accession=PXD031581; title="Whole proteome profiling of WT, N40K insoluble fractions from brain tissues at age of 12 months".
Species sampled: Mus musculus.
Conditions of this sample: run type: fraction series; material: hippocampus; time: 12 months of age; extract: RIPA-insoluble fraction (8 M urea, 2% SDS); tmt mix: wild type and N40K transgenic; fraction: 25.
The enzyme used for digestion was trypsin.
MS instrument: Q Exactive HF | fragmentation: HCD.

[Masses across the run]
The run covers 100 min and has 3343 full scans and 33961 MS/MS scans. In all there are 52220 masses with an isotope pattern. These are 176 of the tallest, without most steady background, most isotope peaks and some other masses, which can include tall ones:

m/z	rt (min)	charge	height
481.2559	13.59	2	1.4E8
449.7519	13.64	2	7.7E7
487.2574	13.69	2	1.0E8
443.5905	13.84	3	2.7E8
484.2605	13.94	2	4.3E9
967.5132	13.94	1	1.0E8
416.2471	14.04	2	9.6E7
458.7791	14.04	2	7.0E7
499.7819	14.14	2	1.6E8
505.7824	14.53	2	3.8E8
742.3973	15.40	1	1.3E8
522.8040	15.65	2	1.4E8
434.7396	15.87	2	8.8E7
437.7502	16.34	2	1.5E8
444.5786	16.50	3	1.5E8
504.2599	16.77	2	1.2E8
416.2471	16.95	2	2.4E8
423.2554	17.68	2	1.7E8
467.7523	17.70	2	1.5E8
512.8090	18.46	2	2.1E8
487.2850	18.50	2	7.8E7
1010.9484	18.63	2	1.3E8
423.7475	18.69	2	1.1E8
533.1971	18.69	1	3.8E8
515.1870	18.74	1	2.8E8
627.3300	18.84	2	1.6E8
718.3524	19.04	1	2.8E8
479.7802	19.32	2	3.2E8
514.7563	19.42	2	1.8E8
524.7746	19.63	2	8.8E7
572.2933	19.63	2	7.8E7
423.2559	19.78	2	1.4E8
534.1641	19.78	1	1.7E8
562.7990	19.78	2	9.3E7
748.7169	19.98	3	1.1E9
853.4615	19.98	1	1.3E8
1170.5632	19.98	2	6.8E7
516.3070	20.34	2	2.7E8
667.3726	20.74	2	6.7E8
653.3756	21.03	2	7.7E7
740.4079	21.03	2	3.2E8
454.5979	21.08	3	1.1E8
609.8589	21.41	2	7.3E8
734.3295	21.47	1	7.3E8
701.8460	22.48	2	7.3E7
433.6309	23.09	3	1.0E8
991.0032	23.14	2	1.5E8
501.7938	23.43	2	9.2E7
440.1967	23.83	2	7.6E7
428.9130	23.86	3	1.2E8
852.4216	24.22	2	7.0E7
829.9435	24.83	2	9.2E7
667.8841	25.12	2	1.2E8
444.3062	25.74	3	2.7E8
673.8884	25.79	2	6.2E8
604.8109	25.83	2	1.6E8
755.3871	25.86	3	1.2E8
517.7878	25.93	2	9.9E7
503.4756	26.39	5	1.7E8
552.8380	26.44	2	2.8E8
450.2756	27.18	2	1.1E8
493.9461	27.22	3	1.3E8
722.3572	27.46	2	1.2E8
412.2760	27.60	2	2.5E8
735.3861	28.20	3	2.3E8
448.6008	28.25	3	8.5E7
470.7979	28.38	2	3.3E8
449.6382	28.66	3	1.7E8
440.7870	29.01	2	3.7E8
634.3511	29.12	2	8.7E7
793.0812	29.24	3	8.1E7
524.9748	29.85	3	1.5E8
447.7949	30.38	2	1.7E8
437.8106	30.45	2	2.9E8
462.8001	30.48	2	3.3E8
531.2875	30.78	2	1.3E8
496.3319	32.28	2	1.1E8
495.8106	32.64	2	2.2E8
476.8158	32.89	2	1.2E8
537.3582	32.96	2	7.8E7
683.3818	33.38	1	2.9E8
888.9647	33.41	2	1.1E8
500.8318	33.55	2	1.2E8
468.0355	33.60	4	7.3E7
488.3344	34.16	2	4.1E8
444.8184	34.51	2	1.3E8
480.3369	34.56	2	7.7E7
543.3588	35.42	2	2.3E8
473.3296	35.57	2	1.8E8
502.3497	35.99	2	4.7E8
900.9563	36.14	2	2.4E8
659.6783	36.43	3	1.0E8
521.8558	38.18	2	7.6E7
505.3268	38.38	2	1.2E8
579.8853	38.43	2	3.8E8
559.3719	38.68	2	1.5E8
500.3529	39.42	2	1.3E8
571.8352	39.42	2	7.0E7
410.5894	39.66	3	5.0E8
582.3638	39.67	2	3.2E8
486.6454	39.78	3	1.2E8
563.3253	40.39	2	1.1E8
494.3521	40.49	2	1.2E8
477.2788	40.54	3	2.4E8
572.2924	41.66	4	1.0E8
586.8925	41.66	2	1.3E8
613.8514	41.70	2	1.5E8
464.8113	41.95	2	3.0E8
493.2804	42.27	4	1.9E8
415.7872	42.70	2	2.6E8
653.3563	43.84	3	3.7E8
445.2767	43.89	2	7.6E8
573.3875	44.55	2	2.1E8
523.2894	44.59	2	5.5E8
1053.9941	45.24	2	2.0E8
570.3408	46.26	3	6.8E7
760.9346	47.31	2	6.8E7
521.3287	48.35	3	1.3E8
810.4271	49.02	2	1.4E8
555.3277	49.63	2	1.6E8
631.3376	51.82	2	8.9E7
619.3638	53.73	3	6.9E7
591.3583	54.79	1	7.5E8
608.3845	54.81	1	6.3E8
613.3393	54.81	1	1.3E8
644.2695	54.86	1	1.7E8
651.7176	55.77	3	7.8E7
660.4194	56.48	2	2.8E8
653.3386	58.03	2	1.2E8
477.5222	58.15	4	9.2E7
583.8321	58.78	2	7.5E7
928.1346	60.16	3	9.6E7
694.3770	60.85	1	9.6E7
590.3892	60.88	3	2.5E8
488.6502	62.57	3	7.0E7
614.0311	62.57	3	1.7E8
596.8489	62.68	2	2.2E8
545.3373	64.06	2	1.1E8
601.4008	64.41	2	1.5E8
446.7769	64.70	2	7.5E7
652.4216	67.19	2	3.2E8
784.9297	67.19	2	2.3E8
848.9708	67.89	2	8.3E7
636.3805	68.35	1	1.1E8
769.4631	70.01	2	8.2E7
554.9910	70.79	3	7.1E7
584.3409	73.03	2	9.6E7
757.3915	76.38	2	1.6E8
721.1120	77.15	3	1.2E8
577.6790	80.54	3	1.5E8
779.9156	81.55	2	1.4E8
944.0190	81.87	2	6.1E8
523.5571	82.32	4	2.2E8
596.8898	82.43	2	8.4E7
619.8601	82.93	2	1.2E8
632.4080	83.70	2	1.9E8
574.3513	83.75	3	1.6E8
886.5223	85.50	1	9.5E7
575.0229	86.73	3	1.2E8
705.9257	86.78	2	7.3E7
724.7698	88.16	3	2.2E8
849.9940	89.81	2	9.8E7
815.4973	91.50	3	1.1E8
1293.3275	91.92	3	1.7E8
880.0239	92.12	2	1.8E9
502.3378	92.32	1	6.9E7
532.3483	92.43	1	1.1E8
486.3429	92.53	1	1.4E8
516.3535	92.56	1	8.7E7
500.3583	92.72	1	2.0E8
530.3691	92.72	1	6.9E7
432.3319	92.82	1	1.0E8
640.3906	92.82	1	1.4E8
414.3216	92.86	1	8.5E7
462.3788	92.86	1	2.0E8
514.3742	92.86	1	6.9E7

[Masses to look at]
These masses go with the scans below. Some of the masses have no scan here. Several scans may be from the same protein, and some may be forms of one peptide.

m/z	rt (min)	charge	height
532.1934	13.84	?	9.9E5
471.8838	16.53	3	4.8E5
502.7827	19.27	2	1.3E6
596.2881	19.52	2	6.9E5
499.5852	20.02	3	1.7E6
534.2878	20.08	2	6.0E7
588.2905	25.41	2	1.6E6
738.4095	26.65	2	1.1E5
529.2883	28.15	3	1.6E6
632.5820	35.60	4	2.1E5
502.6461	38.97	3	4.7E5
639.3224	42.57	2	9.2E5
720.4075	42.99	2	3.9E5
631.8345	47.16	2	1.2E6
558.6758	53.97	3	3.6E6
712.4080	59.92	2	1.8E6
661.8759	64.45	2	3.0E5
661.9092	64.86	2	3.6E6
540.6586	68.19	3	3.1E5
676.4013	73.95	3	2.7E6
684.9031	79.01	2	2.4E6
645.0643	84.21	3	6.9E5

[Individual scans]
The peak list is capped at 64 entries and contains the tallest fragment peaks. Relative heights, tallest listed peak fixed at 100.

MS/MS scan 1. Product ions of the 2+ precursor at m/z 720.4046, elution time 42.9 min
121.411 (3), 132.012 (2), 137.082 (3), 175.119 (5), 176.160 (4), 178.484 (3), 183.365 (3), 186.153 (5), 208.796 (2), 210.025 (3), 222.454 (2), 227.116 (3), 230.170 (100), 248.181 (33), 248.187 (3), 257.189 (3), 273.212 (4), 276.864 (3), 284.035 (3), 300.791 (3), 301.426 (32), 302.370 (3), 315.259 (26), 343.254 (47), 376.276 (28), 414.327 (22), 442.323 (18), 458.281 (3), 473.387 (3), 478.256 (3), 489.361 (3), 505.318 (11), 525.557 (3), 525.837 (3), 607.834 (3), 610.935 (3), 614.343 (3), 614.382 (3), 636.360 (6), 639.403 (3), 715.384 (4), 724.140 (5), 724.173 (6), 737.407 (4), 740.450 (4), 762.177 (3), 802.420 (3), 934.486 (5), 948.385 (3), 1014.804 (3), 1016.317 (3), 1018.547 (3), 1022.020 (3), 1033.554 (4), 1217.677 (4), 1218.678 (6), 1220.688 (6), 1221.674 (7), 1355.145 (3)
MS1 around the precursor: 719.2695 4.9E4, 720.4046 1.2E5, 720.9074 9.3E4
Proposed peptide: [TMT6plex]-LVM[Oxidation]NTMEK[TMT6plex]
Reliability: almost certain, 99%
Source protein: Protein unc-13 homolog A (Unc13a, Q4KUS2)
Peak assignments:
376.276  y1+
505.318  y2+
636.360  y3+
737.407  y4+
343.254  b1+
442.323  b2+
934.486  y6-CH4SO+
1033.554  y7-CH4SO+
639.403  b4-CH4SO+
740.450  b5-CH4SO+
315.259  a1+
414.327  a2+
230.170  intact tag

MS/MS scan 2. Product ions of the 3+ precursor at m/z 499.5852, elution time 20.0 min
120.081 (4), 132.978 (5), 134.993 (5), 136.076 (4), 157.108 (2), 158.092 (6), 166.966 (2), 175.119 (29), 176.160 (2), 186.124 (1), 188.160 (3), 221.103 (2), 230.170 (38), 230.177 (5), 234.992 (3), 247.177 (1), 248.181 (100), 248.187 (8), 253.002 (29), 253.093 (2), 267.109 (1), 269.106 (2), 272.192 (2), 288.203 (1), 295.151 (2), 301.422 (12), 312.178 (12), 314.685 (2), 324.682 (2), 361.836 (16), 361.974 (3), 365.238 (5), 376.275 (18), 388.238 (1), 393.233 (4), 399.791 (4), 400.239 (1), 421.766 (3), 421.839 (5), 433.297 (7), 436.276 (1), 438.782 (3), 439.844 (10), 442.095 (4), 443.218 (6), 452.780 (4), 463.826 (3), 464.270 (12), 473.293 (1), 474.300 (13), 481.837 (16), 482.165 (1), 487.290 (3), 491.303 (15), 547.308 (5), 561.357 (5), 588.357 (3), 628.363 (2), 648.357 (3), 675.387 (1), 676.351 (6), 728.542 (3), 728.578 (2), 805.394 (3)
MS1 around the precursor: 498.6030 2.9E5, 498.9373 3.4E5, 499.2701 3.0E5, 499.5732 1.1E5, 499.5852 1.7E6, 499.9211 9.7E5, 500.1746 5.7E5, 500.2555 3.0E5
Proposed peptide: [TMT6plex]-YAM[Oxidation]EEHDK[TMT6plex]
Reliability: highly likely, 90%
Source protein: Protein unc-13 homolog A (Unc13a, Q4KUS2)
Peak assignments:
376.275  y1+
491.303  y2+
628.363  y3+
314.685  y3++
393.233  b1+
464.270  b2+
473.293  y2-H2O+
547.308  b3-CH4SO+
676.351  b4-CH4SO+
805.394  b5-CH4SO+
365.238  a1+
436.276  a2+
136.076  imm(Y)
230.170  intact tag

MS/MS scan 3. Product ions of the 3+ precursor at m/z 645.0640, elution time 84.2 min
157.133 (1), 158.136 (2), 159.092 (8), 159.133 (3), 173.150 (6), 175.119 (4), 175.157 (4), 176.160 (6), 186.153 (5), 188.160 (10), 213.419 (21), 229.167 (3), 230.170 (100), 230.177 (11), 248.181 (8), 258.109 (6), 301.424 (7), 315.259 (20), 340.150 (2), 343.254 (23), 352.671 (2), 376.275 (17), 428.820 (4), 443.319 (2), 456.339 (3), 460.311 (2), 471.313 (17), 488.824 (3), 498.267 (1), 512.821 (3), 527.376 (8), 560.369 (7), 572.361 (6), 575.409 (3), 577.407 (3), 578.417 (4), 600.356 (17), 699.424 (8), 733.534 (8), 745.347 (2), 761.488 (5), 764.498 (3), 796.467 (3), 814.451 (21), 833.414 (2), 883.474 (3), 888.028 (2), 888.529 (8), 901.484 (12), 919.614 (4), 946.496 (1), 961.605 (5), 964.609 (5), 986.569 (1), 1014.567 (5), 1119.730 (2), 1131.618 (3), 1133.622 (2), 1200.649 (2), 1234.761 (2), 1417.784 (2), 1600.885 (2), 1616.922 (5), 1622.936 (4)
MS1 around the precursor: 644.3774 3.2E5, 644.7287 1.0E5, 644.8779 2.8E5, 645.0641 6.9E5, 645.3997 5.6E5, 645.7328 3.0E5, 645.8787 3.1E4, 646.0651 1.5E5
Proposed peptide: unknown

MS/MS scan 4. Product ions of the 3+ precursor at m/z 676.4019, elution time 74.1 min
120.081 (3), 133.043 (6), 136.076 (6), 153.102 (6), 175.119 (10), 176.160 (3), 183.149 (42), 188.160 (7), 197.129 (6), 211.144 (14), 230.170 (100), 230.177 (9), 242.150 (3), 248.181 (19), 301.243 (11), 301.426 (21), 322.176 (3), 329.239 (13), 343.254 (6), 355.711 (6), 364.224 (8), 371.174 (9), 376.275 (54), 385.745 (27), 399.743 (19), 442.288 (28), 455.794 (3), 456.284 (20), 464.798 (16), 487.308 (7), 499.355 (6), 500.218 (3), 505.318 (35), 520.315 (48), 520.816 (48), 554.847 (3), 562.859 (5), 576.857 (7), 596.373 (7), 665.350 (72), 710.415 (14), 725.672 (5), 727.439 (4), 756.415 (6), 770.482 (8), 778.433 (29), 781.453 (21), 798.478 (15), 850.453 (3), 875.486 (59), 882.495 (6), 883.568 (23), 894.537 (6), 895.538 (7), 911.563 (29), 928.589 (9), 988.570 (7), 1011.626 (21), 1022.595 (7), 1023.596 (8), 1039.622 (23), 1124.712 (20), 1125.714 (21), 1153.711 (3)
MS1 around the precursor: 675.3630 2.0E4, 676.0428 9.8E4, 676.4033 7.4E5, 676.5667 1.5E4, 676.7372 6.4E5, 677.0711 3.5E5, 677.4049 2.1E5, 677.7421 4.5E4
Proposed peptide: [TMT6plex]-LRNNALQLPLC[Carbamidomethyl]EK[TMT6plex]
Reliability: almost certain, 99%
Source protein: SNF-related serine/threonine-protein kinase (Snrk, Q8VDU5)
Peak assignments:
376.275  y1+
505.318  y2+
665.350  y3+
778.433  y4+
875.486  y5+
988.570  y6+
343.254  b1+
499.355  b2+
727.439  b4+
364.224  b4++
798.478  b5+
399.743  b5++
911.563  b6+
456.284  b6++
1039.622  b7+
520.315  b7++
576.857  b8++
487.308  y2-H2O+
756.415  y11-NH3++
596.373  b3-NH3+
710.415  b4-NH3+
355.711  b4-NH3++
781.453  b5-NH3+
894.537  b6-NH3+
1022.595  b7-NH3+
770.482  a5+
883.568  a6+
1011.626  a7+
183.149  int. LP-CO
211.144  int. LP
242.150  int. LQ
371.174  int. PLC[Carbamidomethyl]
500.218  int. PLC[Carbamidomethyl]E
133.043  imm(C(cam))
230.170  intact tag
520.816  b7++ isotope
895.538  b6-NH3+ isotope
1023.596  b7-NH3+ isotope

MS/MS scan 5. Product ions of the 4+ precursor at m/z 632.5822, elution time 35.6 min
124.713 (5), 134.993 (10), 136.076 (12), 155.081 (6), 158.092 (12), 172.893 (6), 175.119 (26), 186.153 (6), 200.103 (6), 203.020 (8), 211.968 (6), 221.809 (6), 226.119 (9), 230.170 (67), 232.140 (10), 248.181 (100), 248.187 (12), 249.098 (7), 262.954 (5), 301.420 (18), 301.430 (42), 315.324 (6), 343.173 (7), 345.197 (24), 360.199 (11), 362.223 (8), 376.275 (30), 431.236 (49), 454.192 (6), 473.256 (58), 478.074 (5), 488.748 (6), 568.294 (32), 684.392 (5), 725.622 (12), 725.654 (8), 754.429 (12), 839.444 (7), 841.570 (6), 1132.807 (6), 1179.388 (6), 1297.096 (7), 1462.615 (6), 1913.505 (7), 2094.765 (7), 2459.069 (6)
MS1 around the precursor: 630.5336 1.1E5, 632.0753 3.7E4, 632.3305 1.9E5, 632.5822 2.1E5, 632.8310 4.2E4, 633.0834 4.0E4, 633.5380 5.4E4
Proposed peptide: [TMT6plex]-DQPLAVDRVPGPSN[Deamidated]GPQHAQGR at M+1
Reliability: more likely than not, 75%
Close rivals: [TMT6plex]-DQPLAVDRVPGPSNGPQ[Deamidated]HAQGR at M+1 (less likely, 10%)
Source protein: Nitric oxide synthase 1 (Nos1, Q9Z0J4)
Peak assignments under the best match:
175.119  y1+
232.140  y2+
360.199  y3+
431.236  y4+
568.294  y5+
345.197  b1+
473.256  b2+
754.429  b5+
158.092  y1-NH3+
343.173  y3-NH3+
454.192  int. PGPSN[Deamidated]
230.170  intact tag

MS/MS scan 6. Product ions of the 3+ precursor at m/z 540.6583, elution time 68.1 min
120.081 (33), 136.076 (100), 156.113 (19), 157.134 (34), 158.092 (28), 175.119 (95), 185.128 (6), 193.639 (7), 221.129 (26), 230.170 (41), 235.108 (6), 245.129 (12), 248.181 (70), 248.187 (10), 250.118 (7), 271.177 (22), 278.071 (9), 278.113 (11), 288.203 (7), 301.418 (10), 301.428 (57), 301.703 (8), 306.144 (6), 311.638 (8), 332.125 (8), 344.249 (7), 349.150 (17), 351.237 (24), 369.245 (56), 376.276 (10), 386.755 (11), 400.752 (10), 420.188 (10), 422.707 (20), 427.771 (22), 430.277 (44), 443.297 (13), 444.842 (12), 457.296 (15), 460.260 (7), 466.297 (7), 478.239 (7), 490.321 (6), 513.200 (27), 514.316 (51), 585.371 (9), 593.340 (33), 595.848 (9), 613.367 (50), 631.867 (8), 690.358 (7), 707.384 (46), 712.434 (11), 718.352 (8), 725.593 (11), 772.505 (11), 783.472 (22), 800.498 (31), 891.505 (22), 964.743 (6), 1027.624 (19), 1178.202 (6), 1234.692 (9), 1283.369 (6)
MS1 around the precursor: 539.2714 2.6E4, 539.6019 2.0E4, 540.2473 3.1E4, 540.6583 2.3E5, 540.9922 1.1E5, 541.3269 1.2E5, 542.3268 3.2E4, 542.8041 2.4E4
Proposed peptide: [TMT6plex]-RPFVAINYAAIR
Reliability: almost certain, 99%
Source protein: Metastasis-associated protein MTA3 (Mta3, Q924K8)
Peak assignments:
175.119  y1+
288.203  y2+
430.277  y4+
593.340  y5+
707.384  y6+
891.505  y8+
1234.692  y11+
193.639  b1++
800.498  b5+
400.752  b5++
457.296  b6++
1027.624  b7+
514.316  b7++
595.848  b8++
158.092  y1-NH3+
271.177  y2-NH3+
690.358  y6-NH3+
466.297  b2-NH3+
613.367  b3-NH3+
712.434  b4-NH3+
783.472  b5-NH3+
772.505  a5+
157.134  int. AI-CO
185.128  int. AI
235.108  int. YA
245.129  int. PF
250.118  int. NY-CO
278.113  int. NY
306.144  int. YAA
349.150  int. NYA
420.188  int. NYAA
120.081  imm(F)
136.076  imm(Y)
230.170  intact tag

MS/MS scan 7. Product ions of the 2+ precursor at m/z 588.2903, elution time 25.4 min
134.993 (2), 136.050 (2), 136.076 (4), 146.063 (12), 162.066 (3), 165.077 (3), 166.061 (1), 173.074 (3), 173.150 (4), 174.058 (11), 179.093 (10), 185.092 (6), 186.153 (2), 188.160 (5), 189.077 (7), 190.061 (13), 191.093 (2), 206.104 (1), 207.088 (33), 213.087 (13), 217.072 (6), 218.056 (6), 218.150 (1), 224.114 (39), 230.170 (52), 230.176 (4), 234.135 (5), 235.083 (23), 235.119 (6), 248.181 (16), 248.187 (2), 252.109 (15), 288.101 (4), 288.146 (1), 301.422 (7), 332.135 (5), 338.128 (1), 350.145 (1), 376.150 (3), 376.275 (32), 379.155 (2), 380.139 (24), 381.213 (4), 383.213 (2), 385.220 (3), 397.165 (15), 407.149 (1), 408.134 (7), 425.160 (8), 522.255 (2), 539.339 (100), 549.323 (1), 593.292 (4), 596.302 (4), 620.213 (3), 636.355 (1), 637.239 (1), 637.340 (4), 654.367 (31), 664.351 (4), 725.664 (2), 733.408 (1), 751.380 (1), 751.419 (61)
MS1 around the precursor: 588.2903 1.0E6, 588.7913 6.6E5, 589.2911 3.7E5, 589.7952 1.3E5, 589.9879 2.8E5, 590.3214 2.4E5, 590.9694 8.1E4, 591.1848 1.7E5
Proposed peptide: [Acetyl]-MNHPDYK[TMT6plex]
Reliability: almost certain, 99%
Source protein: DIS3-like exonuclease 2 (Dis3l2, Q8CI75)
Peak assignments:
376.275  y1+
539.339  y2+
654.367  y3+
751.419  y4+
174.058  b1+
288.101  b2+
425.160  b3+
637.239  b5+
636.355  y3-H2O+
637.340  y3-NH3+
733.408  y4-H2O+
407.149  b3-H2O+
408.134  b3-NH3+
620.213  b5-NH3+
146.063  a1+
397.165  a3+
185.092  int. PD-CO
213.087  int. PD
224.114  int. NH-CO
235.119  int. HP
252.109  int. NH
350.145  int. HPD
376.150  int. PDY
136.076  imm(Y)
230.170  intact tag

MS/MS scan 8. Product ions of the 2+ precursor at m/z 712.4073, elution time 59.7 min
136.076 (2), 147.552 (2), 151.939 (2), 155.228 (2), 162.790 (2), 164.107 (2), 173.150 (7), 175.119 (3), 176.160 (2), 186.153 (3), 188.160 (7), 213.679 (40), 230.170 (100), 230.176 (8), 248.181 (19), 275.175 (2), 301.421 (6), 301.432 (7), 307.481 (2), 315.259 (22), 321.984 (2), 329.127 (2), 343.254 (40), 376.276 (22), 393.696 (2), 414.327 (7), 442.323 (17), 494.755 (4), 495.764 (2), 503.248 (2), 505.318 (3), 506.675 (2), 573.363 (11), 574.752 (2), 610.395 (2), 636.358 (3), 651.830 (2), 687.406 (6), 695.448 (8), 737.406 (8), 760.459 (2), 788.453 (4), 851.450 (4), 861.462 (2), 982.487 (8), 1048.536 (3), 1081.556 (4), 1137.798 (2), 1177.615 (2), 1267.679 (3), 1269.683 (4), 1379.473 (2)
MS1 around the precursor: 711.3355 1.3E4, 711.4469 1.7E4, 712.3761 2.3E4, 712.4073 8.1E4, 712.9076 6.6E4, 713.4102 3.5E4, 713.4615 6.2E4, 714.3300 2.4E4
Compared with scan 1, the neutral mass is about 15.99 Da lighter. Recurring here: scan 1's b1+, b2+, y1+, y2+, y3+ and y4+.
Proposed peptide: [TMT6plex]-LVMNTMEK[TMT6plex]
Reliability: almost certain, 99%
Source protein: Protein unc-13 homolog A (Unc13a, Q4KUS2)
Peak assignments:
376.276  y1+
505.318  y2+
636.358  y3+
737.406  y4+
851.450  y5+
982.487  y6+
1081.556  y7+
343.254  b1+
442.323  b2+
573.363  b3+
687.406  b4+
788.453  b5+
1048.536  b7+
315.259  a1+
414.327  a2+
760.459  a5+
230.170  intact tag

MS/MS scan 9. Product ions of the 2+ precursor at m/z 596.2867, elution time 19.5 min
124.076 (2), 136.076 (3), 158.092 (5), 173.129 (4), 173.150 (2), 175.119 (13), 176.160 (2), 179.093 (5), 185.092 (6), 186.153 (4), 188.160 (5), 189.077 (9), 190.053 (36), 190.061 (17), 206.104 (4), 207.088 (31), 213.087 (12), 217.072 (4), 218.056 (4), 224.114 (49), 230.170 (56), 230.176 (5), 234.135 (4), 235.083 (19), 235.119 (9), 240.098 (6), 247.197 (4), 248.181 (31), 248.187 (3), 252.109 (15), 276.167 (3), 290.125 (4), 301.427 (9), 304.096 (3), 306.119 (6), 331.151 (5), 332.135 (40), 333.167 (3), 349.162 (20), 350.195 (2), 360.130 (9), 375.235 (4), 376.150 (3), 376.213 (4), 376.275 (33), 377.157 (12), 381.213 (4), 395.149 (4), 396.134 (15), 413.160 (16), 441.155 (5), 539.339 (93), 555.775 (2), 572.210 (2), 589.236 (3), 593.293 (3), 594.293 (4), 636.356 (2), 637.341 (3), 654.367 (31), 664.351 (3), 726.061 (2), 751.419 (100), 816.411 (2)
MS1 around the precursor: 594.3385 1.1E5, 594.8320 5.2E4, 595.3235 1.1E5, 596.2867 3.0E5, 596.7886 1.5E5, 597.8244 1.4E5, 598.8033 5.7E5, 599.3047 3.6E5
Relative to scan 7, this peptide measures about 15.99 Da heavier. Recurring here: that scan's y1+, y2+, y3+ and y4+. Shifted by that mass: that scan's b1+ to 190.053, b2+ to 304.096, b3+ to 441.155.
Proposed peptide: [Acetyl]-M[Oxidation]NHPDYK[TMT6plex]
Reliability: almost certain, 99%
Source protein: DIS3-like exonuclease 2 (Dis3l2, Q8CI75)
Peak assignments:
376.275  y1+
539.339  y2+
654.367  y3+
751.419  y4+
376.213  y4++
190.053  b1+
304.096  b2+
441.155  b3+
636.356  y3-H2O+
637.341  y3-NH3+
240.098  b2-CH4SO+
377.157  b3-CH4SO+
589.236  b5-CH4SO+
413.160  a3+
185.092  int. PD-CO
213.087  int. PD
224.114  int. NH-CO
235.119  int. HP
252.109  int. NH
349.162  int. NHP
376.150  int. PDY
136.076  imm(Y)
230.170  intact tag

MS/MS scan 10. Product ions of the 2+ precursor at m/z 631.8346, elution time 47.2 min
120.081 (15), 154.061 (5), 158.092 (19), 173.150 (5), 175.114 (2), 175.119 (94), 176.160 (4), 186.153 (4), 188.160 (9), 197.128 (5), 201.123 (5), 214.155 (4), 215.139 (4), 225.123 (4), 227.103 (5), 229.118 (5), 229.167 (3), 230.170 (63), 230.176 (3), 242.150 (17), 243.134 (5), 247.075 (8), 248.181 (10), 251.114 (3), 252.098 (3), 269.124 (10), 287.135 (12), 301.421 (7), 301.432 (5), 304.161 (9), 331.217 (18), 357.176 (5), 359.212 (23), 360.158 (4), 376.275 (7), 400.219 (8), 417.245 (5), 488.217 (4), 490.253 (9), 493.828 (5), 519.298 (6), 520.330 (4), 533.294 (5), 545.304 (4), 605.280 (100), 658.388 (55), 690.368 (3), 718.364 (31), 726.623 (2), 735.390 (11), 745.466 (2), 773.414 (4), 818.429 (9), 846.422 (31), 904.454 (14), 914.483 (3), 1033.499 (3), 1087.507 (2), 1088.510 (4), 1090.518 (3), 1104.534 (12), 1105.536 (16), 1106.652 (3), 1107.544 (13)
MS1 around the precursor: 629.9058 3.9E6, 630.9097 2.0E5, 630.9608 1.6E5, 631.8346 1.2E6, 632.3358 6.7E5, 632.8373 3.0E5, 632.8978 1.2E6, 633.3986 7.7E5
Proposed peptide: [TMT6plex]-EMDLQIER
Reliability: almost certain, 99%
Source protein: Protein phosphatase 1H (Ppm1h, Q3UYC0)
Peak assignments:
175.119  y1+
304.161  y2+
417.245  y3+
545.304  y4+
658.388  y5+
773.414  y6+
904.454  y7+
359.212  b1+
490.253  b2+
605.280  b3+
718.364  b4+
846.422  b5+
158.092  y1-NH3+
287.135  y2-NH3+
400.219  y3-NH3+
331.217  a1+
690.368  a4+
818.429  a5+
201.123  int. DL-CO
214.155  int. LQ-CO
215.139  int. IE-CO
225.123  int. IE-H2O
229.118  int. DL
242.150  int. LQ
243.134  int. IE
247.075  int. MD
357.176  int. DLQ
360.158  int. MDL
488.217  int. MDLQ
230.170  intact tag

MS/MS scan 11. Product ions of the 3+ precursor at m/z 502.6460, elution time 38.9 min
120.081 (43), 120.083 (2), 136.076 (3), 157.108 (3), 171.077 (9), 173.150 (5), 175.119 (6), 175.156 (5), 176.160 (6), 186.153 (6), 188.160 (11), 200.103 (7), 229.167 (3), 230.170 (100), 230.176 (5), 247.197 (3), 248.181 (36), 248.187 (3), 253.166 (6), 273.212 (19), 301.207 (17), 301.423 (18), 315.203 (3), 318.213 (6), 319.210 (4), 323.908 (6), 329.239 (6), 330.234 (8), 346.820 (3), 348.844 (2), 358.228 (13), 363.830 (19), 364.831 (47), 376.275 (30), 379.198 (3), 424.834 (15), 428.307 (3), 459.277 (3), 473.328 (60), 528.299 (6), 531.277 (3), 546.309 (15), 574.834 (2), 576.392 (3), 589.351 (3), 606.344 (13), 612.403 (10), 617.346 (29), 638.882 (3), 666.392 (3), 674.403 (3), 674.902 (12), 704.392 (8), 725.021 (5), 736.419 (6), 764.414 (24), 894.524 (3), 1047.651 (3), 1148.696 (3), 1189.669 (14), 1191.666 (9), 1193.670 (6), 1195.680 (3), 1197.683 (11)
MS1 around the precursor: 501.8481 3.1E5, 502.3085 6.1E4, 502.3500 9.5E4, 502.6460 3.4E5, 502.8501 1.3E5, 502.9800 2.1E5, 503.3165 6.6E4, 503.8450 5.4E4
Proposed peptide: [TMT6plex]-QTSAFLRPK[TMT6plex]
Reliability: almost certain, 99%
Source protein: Protein unc-80 homolog (Unc80, Q8BLN6)
Peak assignments:
376.275  y1+
473.328  y2+
1047.651  y7+
1148.696  y8+
358.228  b1+
459.277  b2+
546.309  b3+
617.346  b4+
764.414  b5+
612.403  y3-NH3+
528.299  b3-H2O+
330.234  a1+
589.351  a4+
736.419  a5+
120.081  imm(F)
230.170  intact tag

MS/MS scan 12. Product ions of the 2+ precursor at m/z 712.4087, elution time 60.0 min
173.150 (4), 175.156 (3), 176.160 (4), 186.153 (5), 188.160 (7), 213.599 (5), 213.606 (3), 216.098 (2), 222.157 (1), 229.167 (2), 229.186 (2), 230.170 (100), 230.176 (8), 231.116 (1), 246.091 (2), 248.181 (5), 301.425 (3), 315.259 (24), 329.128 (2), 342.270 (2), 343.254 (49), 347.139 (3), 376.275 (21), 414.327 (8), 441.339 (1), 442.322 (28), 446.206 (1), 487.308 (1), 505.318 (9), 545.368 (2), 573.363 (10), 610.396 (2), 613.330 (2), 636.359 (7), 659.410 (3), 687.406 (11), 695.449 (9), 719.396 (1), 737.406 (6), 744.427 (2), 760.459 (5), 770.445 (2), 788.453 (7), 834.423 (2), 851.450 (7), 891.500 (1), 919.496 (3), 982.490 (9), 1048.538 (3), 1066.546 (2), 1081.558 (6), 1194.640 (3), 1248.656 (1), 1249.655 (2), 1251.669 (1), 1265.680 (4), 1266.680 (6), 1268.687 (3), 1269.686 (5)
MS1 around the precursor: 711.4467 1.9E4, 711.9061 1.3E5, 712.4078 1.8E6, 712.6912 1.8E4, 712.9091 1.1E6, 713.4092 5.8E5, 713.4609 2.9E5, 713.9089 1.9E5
The same precursor as scan 8 and at about the same time. Shared peaks include scan 8's b7+, y1+, y2+, y3+, y4+, y5+, y6+ and y7+.
Proposed peptide: [TMT6plex]-LVMNTMEK[TMT6plex]
Reliability: almost certain, 99%
Source protein: Protein unc-13 homolog A (Unc13a, Q4KUS2)
Peak assignments:
376.275  y1+
505.318  y2+
636.359  y3+
737.406  y4+
851.450  y5+
982.490  y6+
1081.558  y7+
343.254  b1+
442.322  b2+
573.363  b3+
687.406  b4+
788.453  b5+
919.496  b6+
1048.538  b7+
487.308  y2-H2O+
719.396  y4-H2O+
834.423  y5-NH3+
770.445  b5-H2O+
315.259  a1+
414.327  a2+
545.368  a3+
659.410  a4+
760.459  a5+
891.500  a6+
216.098  int. NT
231.116  int. VM
246.091  int. MN
329.128  int. MNT-H2O
347.139  int. MNT
446.206  int. VMNT
230.170  intact tag

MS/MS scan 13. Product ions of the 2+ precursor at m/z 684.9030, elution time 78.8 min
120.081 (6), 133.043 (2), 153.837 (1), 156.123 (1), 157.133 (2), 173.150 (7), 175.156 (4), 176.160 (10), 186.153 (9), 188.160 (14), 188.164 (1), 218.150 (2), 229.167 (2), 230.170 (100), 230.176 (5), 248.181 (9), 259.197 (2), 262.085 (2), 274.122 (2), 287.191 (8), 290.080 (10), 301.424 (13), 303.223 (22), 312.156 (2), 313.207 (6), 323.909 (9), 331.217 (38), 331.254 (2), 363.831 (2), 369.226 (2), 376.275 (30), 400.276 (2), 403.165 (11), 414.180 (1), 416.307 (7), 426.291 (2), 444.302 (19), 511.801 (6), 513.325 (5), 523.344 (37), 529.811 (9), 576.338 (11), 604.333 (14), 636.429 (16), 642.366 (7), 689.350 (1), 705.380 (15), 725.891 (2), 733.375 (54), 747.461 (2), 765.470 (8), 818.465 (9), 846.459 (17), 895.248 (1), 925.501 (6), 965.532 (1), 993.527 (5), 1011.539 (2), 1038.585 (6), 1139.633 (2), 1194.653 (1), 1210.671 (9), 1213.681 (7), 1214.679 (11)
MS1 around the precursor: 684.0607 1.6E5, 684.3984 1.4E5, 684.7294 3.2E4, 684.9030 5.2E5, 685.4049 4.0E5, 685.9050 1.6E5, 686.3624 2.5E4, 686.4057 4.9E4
Proposed peptide: [TMT6plex]-TLC[Carbamidomethyl]EIFK[TMT6plex]
Reliability: almost certain, 99%
Source protein: Nitric oxide synthase 1 (Nos1, Q9Z0J4)
Peak assignments:
376.275  y1+
523.344  y2+
636.429  y3+
765.470  y4+
925.501  y5+
1038.585  y6+
331.217  b1+
444.302  b2+
604.333  b3+
733.375  b4+
846.459  b5+
993.527  b6+
747.461  y4-H2O+
426.291  b2-H2O+
303.223  a1+
416.307  a2+
576.338  a3+
705.380  a4+
818.465  a5+
965.532  a6+
262.085  int. C[Carbamidomethyl]E-CO
274.122  int. LC[Carbamidomethyl]
290.080  int. C[Carbamidomethyl]E
403.165  int. LC[Carbamidomethyl]E
120.081  imm(F)
133.043  imm(C(cam))
230.170  intact tag

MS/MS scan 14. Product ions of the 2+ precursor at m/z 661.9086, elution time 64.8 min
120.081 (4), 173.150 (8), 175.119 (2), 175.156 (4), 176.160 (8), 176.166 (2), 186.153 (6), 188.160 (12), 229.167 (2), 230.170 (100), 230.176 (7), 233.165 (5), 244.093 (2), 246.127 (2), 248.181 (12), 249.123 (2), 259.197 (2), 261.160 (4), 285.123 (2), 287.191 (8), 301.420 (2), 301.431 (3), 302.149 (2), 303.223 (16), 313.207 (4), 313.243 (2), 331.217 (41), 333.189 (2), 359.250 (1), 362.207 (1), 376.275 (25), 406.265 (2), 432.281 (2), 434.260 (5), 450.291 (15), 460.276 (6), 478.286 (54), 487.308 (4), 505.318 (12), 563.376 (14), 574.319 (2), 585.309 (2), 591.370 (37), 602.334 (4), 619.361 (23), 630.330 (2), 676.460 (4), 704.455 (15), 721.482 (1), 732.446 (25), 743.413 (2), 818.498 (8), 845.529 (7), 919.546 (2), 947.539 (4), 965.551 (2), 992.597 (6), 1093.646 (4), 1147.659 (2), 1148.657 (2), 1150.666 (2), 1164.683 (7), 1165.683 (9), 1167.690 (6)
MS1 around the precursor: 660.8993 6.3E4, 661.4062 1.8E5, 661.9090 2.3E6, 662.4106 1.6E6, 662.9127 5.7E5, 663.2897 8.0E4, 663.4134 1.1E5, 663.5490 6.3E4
Proposed peptide: [TMT6plex]-TFILNEK[TMT6plex]
Reliability: almost certain, 99%
Source protein: Small ribosomal subunit protein mS39 (Ptcd3, Q14C51)
Peak assignments:
376.275  y1+
505.318  y2+
619.361  y3+
732.446  y4+
845.529  y5+
992.597  y6+
331.217  b1+
478.286  b2+
591.370  b3+
704.455  b4+
818.498  b5+
947.539  b6+
359.250  y1-NH3+
487.308  y2-H2O+
602.334  y3-NH3+
460.276  b2-H2O+
303.223  a1+
450.291  a2+
563.376  a3+
676.460  a4+
919.546  a6+
233.165  int. FI-CO
244.093  int. NE
261.160  int. FI
120.081  imm(F)
230.170  intact tag

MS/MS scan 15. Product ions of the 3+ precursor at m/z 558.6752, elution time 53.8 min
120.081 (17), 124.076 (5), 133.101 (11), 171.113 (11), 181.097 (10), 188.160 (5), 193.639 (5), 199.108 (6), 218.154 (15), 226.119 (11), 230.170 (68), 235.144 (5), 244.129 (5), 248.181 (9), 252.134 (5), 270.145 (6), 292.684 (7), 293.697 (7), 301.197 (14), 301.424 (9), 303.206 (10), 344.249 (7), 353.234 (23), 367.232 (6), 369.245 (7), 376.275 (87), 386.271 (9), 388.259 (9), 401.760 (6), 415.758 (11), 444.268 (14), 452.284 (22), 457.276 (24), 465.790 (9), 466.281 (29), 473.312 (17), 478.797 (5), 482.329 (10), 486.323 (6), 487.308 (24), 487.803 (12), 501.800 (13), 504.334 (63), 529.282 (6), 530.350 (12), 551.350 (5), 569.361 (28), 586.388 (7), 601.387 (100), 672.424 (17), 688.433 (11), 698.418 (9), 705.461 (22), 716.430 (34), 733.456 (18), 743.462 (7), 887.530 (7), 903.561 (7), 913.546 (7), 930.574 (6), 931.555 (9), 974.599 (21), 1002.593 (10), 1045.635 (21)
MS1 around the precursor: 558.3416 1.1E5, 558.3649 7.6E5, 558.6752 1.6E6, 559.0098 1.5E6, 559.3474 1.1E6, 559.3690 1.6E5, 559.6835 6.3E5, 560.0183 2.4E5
Proposed peptide: [TMT6plex]-RISFPTAAPQK[TMT6plex]
Reliability: almost certain, 99%
Source protein: Protein unc-13 homolog A (Unc13a, Q4KUS2)
Peak assignments:
376.275  y1+
504.334  y2+
601.387  y3+
301.197  y3++
672.424  y4+
743.462  y5+
386.271  b1+
193.639  b1++
586.388  b3+
293.697  b3++
733.456  b4+
367.232  b4++
415.758  b5++
931.555  b6+
466.281  b6++
1002.593  b7+
501.800  b7++
486.323  y2-H2O+
487.308  y2-NH3+
292.684  y3-NH3++
482.329  b2-NH3+
569.361  b3-NH3+
716.430  b4-NH3+
913.546  b6-H2O+
457.276  b6-H2O++
705.461  a4+
903.561  a6+
974.599  a7+
171.113  int. PT-CO
181.097  int. PT-H2O
199.108  int. PT
226.119  int. PQ
244.129  int. TAA
252.134  int. PTA-H2O
270.145  int. PTA
120.081  imm(F)
230.170  intact tag

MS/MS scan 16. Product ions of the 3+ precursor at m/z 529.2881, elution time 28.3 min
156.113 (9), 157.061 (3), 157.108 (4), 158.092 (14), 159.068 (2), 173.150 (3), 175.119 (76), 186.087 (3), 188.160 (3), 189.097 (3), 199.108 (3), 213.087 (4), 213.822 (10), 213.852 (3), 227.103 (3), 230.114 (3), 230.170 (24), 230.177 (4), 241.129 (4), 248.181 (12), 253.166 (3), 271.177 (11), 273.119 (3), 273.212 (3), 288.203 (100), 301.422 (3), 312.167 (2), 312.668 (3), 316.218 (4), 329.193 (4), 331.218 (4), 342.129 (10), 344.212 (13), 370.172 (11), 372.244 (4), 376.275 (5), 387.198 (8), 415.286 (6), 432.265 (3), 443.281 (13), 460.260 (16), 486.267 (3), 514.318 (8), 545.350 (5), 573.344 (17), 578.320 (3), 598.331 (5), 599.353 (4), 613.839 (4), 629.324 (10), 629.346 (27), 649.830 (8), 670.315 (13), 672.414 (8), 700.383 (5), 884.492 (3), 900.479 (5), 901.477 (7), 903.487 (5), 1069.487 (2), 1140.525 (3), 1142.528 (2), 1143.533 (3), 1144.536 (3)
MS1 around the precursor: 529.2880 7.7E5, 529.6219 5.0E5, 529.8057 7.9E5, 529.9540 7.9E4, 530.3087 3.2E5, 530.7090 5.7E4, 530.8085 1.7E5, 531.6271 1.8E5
Proposed peptide: [TMT6plex]-NVADATRPEDLR
Reliability: almost certain, 99%
Source protein: Serine and arginine-rich splicing factor 12 (Srsf12, A3KG57)
Peak assignments:
175.119  y1+
288.203  y2+
629.324  y5+
344.212  b1+
443.281  b2+
514.318  b3+
629.346  b4+
700.383  b5+
649.830  b10++
157.108  y1-H2O+
158.092  y1-NH3+
271.177  y2-NH3+
316.218  a1+
415.286  a2+
199.108  int. PE-CO
227.103  int. PE
329.193  int. ATR
342.129  int. PED
230.170  intact tag

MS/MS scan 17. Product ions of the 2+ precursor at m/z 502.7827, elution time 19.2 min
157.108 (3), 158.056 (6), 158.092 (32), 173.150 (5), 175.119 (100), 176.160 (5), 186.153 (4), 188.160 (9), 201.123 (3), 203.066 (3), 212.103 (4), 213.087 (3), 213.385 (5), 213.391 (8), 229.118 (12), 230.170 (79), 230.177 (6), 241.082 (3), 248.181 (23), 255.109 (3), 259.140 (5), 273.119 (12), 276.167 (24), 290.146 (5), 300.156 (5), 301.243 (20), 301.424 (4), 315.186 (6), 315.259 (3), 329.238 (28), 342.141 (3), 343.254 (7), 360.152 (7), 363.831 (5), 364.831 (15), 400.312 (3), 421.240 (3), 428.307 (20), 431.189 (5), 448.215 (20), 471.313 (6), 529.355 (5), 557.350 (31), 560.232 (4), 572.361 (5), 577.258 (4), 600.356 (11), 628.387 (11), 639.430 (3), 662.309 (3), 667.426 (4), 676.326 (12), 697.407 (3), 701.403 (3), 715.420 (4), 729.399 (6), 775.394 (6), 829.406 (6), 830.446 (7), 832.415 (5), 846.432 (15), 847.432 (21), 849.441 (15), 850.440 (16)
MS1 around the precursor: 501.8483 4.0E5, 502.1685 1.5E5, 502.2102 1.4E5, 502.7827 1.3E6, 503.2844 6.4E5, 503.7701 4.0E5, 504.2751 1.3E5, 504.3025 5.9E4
Proposed peptide: [TMT6plex]-VVEASDR
Reliability: almost certain, 99%
Source protein: E3 ubiquitin-protein ligase BRE1B (Rnf40, Q3U319)
Peak assignments:
175.119  y1+
290.146  y2+
448.215  y4+
577.258  y5+
676.326  y6+
329.238  b1+
428.307  b2+
557.350  b3+
628.387  b4+
715.420  b5+
830.446  b6+
157.108  y1-H2O+
158.092  y1-NH3+
273.119  y2-NH3+
360.152  y3-NH3+
431.189  y4-NH3+
560.232  y5-NH3+
697.407  b5-H2O+
301.243  a1+
400.312  a2+
529.355  a3+
201.123  int. VE-CO
203.066  int. SD
229.118  int. VE
300.156  int. VEA
230.170  intact tag

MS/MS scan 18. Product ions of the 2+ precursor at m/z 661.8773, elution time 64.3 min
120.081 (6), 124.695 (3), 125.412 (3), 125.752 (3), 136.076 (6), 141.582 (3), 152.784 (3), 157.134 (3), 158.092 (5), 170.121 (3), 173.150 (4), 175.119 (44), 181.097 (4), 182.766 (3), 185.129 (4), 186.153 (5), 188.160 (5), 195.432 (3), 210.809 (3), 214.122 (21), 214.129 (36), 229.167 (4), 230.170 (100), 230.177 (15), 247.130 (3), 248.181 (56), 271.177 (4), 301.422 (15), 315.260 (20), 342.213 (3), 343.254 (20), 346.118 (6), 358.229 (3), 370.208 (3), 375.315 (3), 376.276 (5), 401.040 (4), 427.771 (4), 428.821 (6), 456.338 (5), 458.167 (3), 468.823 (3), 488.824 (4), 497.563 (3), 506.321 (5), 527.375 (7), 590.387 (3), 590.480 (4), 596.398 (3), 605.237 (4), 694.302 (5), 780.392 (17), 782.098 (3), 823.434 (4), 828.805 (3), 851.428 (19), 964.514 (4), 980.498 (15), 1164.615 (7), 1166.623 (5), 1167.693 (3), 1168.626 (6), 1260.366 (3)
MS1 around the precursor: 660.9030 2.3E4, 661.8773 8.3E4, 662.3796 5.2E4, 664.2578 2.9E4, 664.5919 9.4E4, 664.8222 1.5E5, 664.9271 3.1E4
Proposed peptide: [TMT6plex]-IYC[Carbamidomethyl]NALALR
Reliability: almost certain, 98%
Source protein: DIS3-like exonuclease 2 (Dis3l2, Q8CI75)
Peak assignments:
175.119  y1+
980.498  y8+
343.254  b1+
506.321  b2+
780.392  b4+
851.428  b5+
964.514  b6+
158.092  y1-NH3+
271.177  y2-NH3+
342.213  y3-NH3+
315.260  a1+
823.434  a5+
346.118  int. C[Carbamidomethyl]NA
370.208  int. NALA
136.076  imm(Y)
230.170  intact tag

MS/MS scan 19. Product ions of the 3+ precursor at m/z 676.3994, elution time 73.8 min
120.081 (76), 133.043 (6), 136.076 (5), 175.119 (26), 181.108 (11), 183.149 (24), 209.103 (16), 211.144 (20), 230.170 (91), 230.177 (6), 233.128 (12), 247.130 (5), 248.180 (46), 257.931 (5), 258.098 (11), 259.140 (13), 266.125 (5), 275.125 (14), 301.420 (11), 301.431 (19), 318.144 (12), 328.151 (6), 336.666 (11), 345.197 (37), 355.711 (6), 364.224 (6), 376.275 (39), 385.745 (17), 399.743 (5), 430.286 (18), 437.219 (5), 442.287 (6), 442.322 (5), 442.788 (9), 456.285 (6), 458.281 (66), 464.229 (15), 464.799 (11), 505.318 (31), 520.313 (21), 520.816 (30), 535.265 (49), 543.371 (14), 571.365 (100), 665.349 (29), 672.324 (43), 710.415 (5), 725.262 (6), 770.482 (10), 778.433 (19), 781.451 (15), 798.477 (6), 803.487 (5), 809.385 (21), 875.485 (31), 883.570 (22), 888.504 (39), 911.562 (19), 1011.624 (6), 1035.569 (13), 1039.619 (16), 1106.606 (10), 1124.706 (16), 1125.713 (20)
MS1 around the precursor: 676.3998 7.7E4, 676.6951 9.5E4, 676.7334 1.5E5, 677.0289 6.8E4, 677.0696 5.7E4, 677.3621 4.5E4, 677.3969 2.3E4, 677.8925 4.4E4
Same precursor as scan 4 and at about the same time. Recurring here: scan 4's b6++, b7+, b7++, y1+, y2+, y3+, y4+ and y5+.
Proposed peptide: [TMT6plex]-LRNNALQLPLC[Carbamidomethyl]EK[TMT6plex]
Reliability: almost certain, 99%
Source protein: SNF-related serine/threonine-protein kinase (Snrk, Q8VDU5)
Peak assignments:
376.275  y1+
505.318  y2+
665.349  y3+
778.433  y4+
875.485  y5+
364.224  b4++
798.477  b5+
399.743  b5++
911.562  b6+
456.285  b6++
1039.619  b7+
520.313  b7++
710.415  b4-NH3+
355.711  b4-NH3++
781.451  b5-NH3+
770.482  a5+
883.570  a6+
1011.624  a7+
133.043  imm(C(cam))
230.170  intact tag
Likely also present: [TMT6plex]-DLLPYGFAIHHAGMTR/3 at m/z 676.70, with y1+ 175.119, b2+ 458.281, y4+ 464.229, y5+ 535.265, b3+ 571.365, y6+ 672.324, y7+ 809.385, b6+ 888.504, b7+ 1035.569, b8+ 1106.606

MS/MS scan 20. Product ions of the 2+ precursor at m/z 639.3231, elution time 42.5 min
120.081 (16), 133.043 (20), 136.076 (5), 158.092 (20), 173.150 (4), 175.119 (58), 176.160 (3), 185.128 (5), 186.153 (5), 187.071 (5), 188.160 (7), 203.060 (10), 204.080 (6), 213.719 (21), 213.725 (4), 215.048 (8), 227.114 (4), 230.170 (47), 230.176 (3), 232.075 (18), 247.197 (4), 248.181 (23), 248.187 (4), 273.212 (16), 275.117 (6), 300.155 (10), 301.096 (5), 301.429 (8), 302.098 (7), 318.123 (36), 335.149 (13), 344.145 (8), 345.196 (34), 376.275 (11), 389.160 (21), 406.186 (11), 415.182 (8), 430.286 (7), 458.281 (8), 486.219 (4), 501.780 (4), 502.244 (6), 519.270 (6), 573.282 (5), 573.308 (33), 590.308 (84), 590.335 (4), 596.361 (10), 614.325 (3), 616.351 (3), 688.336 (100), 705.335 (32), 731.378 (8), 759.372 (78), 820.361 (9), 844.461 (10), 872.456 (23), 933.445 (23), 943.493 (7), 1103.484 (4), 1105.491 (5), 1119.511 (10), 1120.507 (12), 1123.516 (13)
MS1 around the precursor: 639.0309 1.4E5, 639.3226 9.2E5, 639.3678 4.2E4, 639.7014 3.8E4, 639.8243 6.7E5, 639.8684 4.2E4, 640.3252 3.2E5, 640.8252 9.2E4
Proposed peptide: [TMT6plex]-DLDDALAC[Carbamidomethyl]R
Reliability: almost certain, 99%
Source protein: DIS3-like exonuclease 2 (Dis3l2, Q8CI75)
Peak assignments:
175.119  y1+
335.149  y2+
406.186  y3+
519.270  y4+
590.308  y5+
705.335  y6+
820.361  y7+
933.445  y8+
345.196  b1+
458.281  b2+
573.308  b3+
688.336  b4+
759.372  b5+
872.456  b6+
943.493  b7+
158.092  y1-NH3+
318.123  y2-NH3+
389.160  y3-NH3+
502.244  y4-NH3+
573.282  y5-NH3+
430.286  a2+
731.378  a5+
844.461  a6+
185.128  int. AL
187.071  int. DA
204.080  int. AC[Carbamidomethyl]-CO
232.075  int. AC[Carbamidomethyl]
300.155  int. DAL
302.098  int. DDA
344.145  int. LDD
415.182  int. LDDA
133.043  imm(C(cam))
230.170  intact tag

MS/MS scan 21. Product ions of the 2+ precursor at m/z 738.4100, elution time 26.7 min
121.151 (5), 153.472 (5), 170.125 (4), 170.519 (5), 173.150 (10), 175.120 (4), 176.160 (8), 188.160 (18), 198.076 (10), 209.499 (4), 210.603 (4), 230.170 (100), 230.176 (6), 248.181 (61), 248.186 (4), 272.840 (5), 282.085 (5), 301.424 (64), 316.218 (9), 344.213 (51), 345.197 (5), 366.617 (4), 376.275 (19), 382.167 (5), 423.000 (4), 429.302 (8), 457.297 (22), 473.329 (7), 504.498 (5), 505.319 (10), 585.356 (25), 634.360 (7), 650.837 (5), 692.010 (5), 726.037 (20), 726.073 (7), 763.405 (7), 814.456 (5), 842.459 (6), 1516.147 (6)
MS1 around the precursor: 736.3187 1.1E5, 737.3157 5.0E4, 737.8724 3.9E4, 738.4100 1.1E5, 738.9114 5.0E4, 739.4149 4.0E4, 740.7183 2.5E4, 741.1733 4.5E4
Proposed peptide: [TMT6plex]-NLQQEEEK[TMT6plex]
Reliability: almost certain, 99%
Source protein: Protein unc-80 homolog (Unc80, Q8BLN6)
Peak assignments:
376.275  y1+
505.319  y2+
634.360  y3+
763.405  y4+
344.213  b1+
457.297  b2+
585.356  b3+
842.459  b5+
316.218  a1+
429.302  a2+
230.170  intact tag

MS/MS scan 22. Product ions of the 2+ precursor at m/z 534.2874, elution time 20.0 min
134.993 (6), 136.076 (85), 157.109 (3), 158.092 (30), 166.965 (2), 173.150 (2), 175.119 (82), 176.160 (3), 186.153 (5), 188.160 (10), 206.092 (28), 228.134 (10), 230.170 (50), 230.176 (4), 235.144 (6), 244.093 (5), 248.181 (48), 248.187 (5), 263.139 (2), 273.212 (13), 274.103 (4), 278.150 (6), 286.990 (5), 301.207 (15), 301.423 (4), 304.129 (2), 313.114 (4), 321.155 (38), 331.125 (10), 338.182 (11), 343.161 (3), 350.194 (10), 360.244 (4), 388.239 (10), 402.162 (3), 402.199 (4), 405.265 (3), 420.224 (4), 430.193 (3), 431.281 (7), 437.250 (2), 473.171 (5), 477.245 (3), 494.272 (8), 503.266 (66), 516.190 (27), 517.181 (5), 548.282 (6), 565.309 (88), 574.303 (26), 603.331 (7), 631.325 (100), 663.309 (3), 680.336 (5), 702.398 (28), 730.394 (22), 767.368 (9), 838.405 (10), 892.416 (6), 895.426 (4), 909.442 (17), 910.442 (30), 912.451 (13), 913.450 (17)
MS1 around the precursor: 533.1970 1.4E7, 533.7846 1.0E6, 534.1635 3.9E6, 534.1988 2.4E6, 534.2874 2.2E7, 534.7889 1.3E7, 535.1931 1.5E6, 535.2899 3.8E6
Proposed peptide: [TMT6plex]-ASDAGVYR
Reliability: almost certain, 99%
Source protein: Versican core protein (Vcan, E9PYH0)
Peak assignments:
175.119  y1+
338.182  y2+
437.250  y3+
494.272  y4+
565.309  y5+
680.336  y6+
767.368  y7+
301.207  b1+
388.239  b2+
503.266  b3+
574.303  b4+
631.325  b5+
730.394  b6+
157.109  y1-H2O+
158.092  y1-NH3+
321.155  y2-NH3+
420.224  y3-NH3+
477.245  y4-NH3+
548.282  y5-NH3+
663.309  y6-NH3+
273.212  a1+
360.244  a2+
603.331  a5+
702.398  a6+
228.134  int. AGV
235.144  int. VY-CO
244.093  int. DAG
263.139  int. VY
274.103  int. SDA
331.125  int. SDAG
343.161  int. DAGV
136.076  imm(Y)
230.170  intact tag

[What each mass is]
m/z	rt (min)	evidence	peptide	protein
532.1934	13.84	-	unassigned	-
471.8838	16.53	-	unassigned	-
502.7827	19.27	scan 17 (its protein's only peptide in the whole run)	[TMT6plex]-VVEASDR	Rnf40 (rests on one peptide)
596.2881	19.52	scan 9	[Acetyl]-M[Oxidation]NHPDYK[TMT6plex]	Dis3l2
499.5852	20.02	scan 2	[TMT6plex]-YAM[Oxidation]EEHDK[TMT6plex]	Unc13a
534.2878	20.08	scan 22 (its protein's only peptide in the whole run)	[TMT6plex]-ASDAGVYR	Vcan (rests on one peptide)
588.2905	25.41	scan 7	[Acetyl]-MNHPDYK[TMT6plex]	Dis3l2
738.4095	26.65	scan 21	[TMT6plex]-NLQQEEEK[TMT6plex]	Unc80
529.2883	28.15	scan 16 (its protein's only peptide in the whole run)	[TMT6plex]-NVADATRPEDLR	Srsf12 (rests on one peptide)
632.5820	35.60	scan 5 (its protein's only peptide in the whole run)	[TMT6plex]-DQPLAVDRVPGPSN[Deamidated]GPQHAQGR at M+1 (uncertain)	Nos1 (rests on one peptide)
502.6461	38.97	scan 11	[TMT6plex]-QTSAFLRPK[TMT6plex]	Unc80
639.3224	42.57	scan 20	[TMT6plex]-DLDDALAC[Carbamidomethyl]R	Dis3l2
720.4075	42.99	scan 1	[TMT6plex]-LVM[Oxidation]NTMEK[TMT6plex]	Unc13a
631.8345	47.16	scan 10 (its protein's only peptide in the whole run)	[TMT6plex]-EMDLQIER	Ppm1h (rests on one peptide)
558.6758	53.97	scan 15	[TMT6plex]-RISFPTAAPQK[TMT6plex]	Unc13a
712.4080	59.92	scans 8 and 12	[TMT6plex]-LVMNTMEK[TMT6plex]	Unc13a
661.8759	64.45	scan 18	[TMT6plex]-IYC[Carbamidomethyl]NALALR	Dis3l2
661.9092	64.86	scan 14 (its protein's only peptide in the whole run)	[TMT6plex]-TFILNEK[TMT6plex]	Ptcd3 (rests on one peptide)
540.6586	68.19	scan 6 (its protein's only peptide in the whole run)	[TMT6plex]-RPFVAINYAAIR	Mta3 (rests on one peptide)
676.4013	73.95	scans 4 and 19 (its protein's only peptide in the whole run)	[TMT6plex]-LRNNALQLPLC[Carbamidomethyl]EK[TMT6plex]	Snrk (rests on one peptide)
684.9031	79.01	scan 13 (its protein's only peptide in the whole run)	[TMT6plex]-TLC[Carbamidomethyl]EIFK[TMT6plex]	Nos1 (rests on one peptide)
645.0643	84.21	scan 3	unassigned	-

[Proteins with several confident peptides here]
- Scans 1, 2, 8, 12 and 15: 3 peptides of Protein unc-13 homolog A (Unc13a, Q4KUS2). These scans cover residues 383-393, 1106-1113 and 1390-1397 of its 1712 residues.
- Scans 5 and 13: 2 peptides of Nitric oxide synthase 1 (Nos1, Q9Z0J4). These scans cover residues 144-165 and 772-778 of its 1429 residues.
- Scans 7, 9, 18 and 20: 3 peptides of DIS3-like exonuclease 2 (Dis3l2, Q8CI75). These scans cover residues 1-7, 387-395 and 793-801 of its 870 residues.
- Scans 11 and 21: 2 peptides of Protein unc-80 homolog (Unc80, Q8BLN6). These scans cover residues 29-37 and 1805-1812 of its 3326 residues.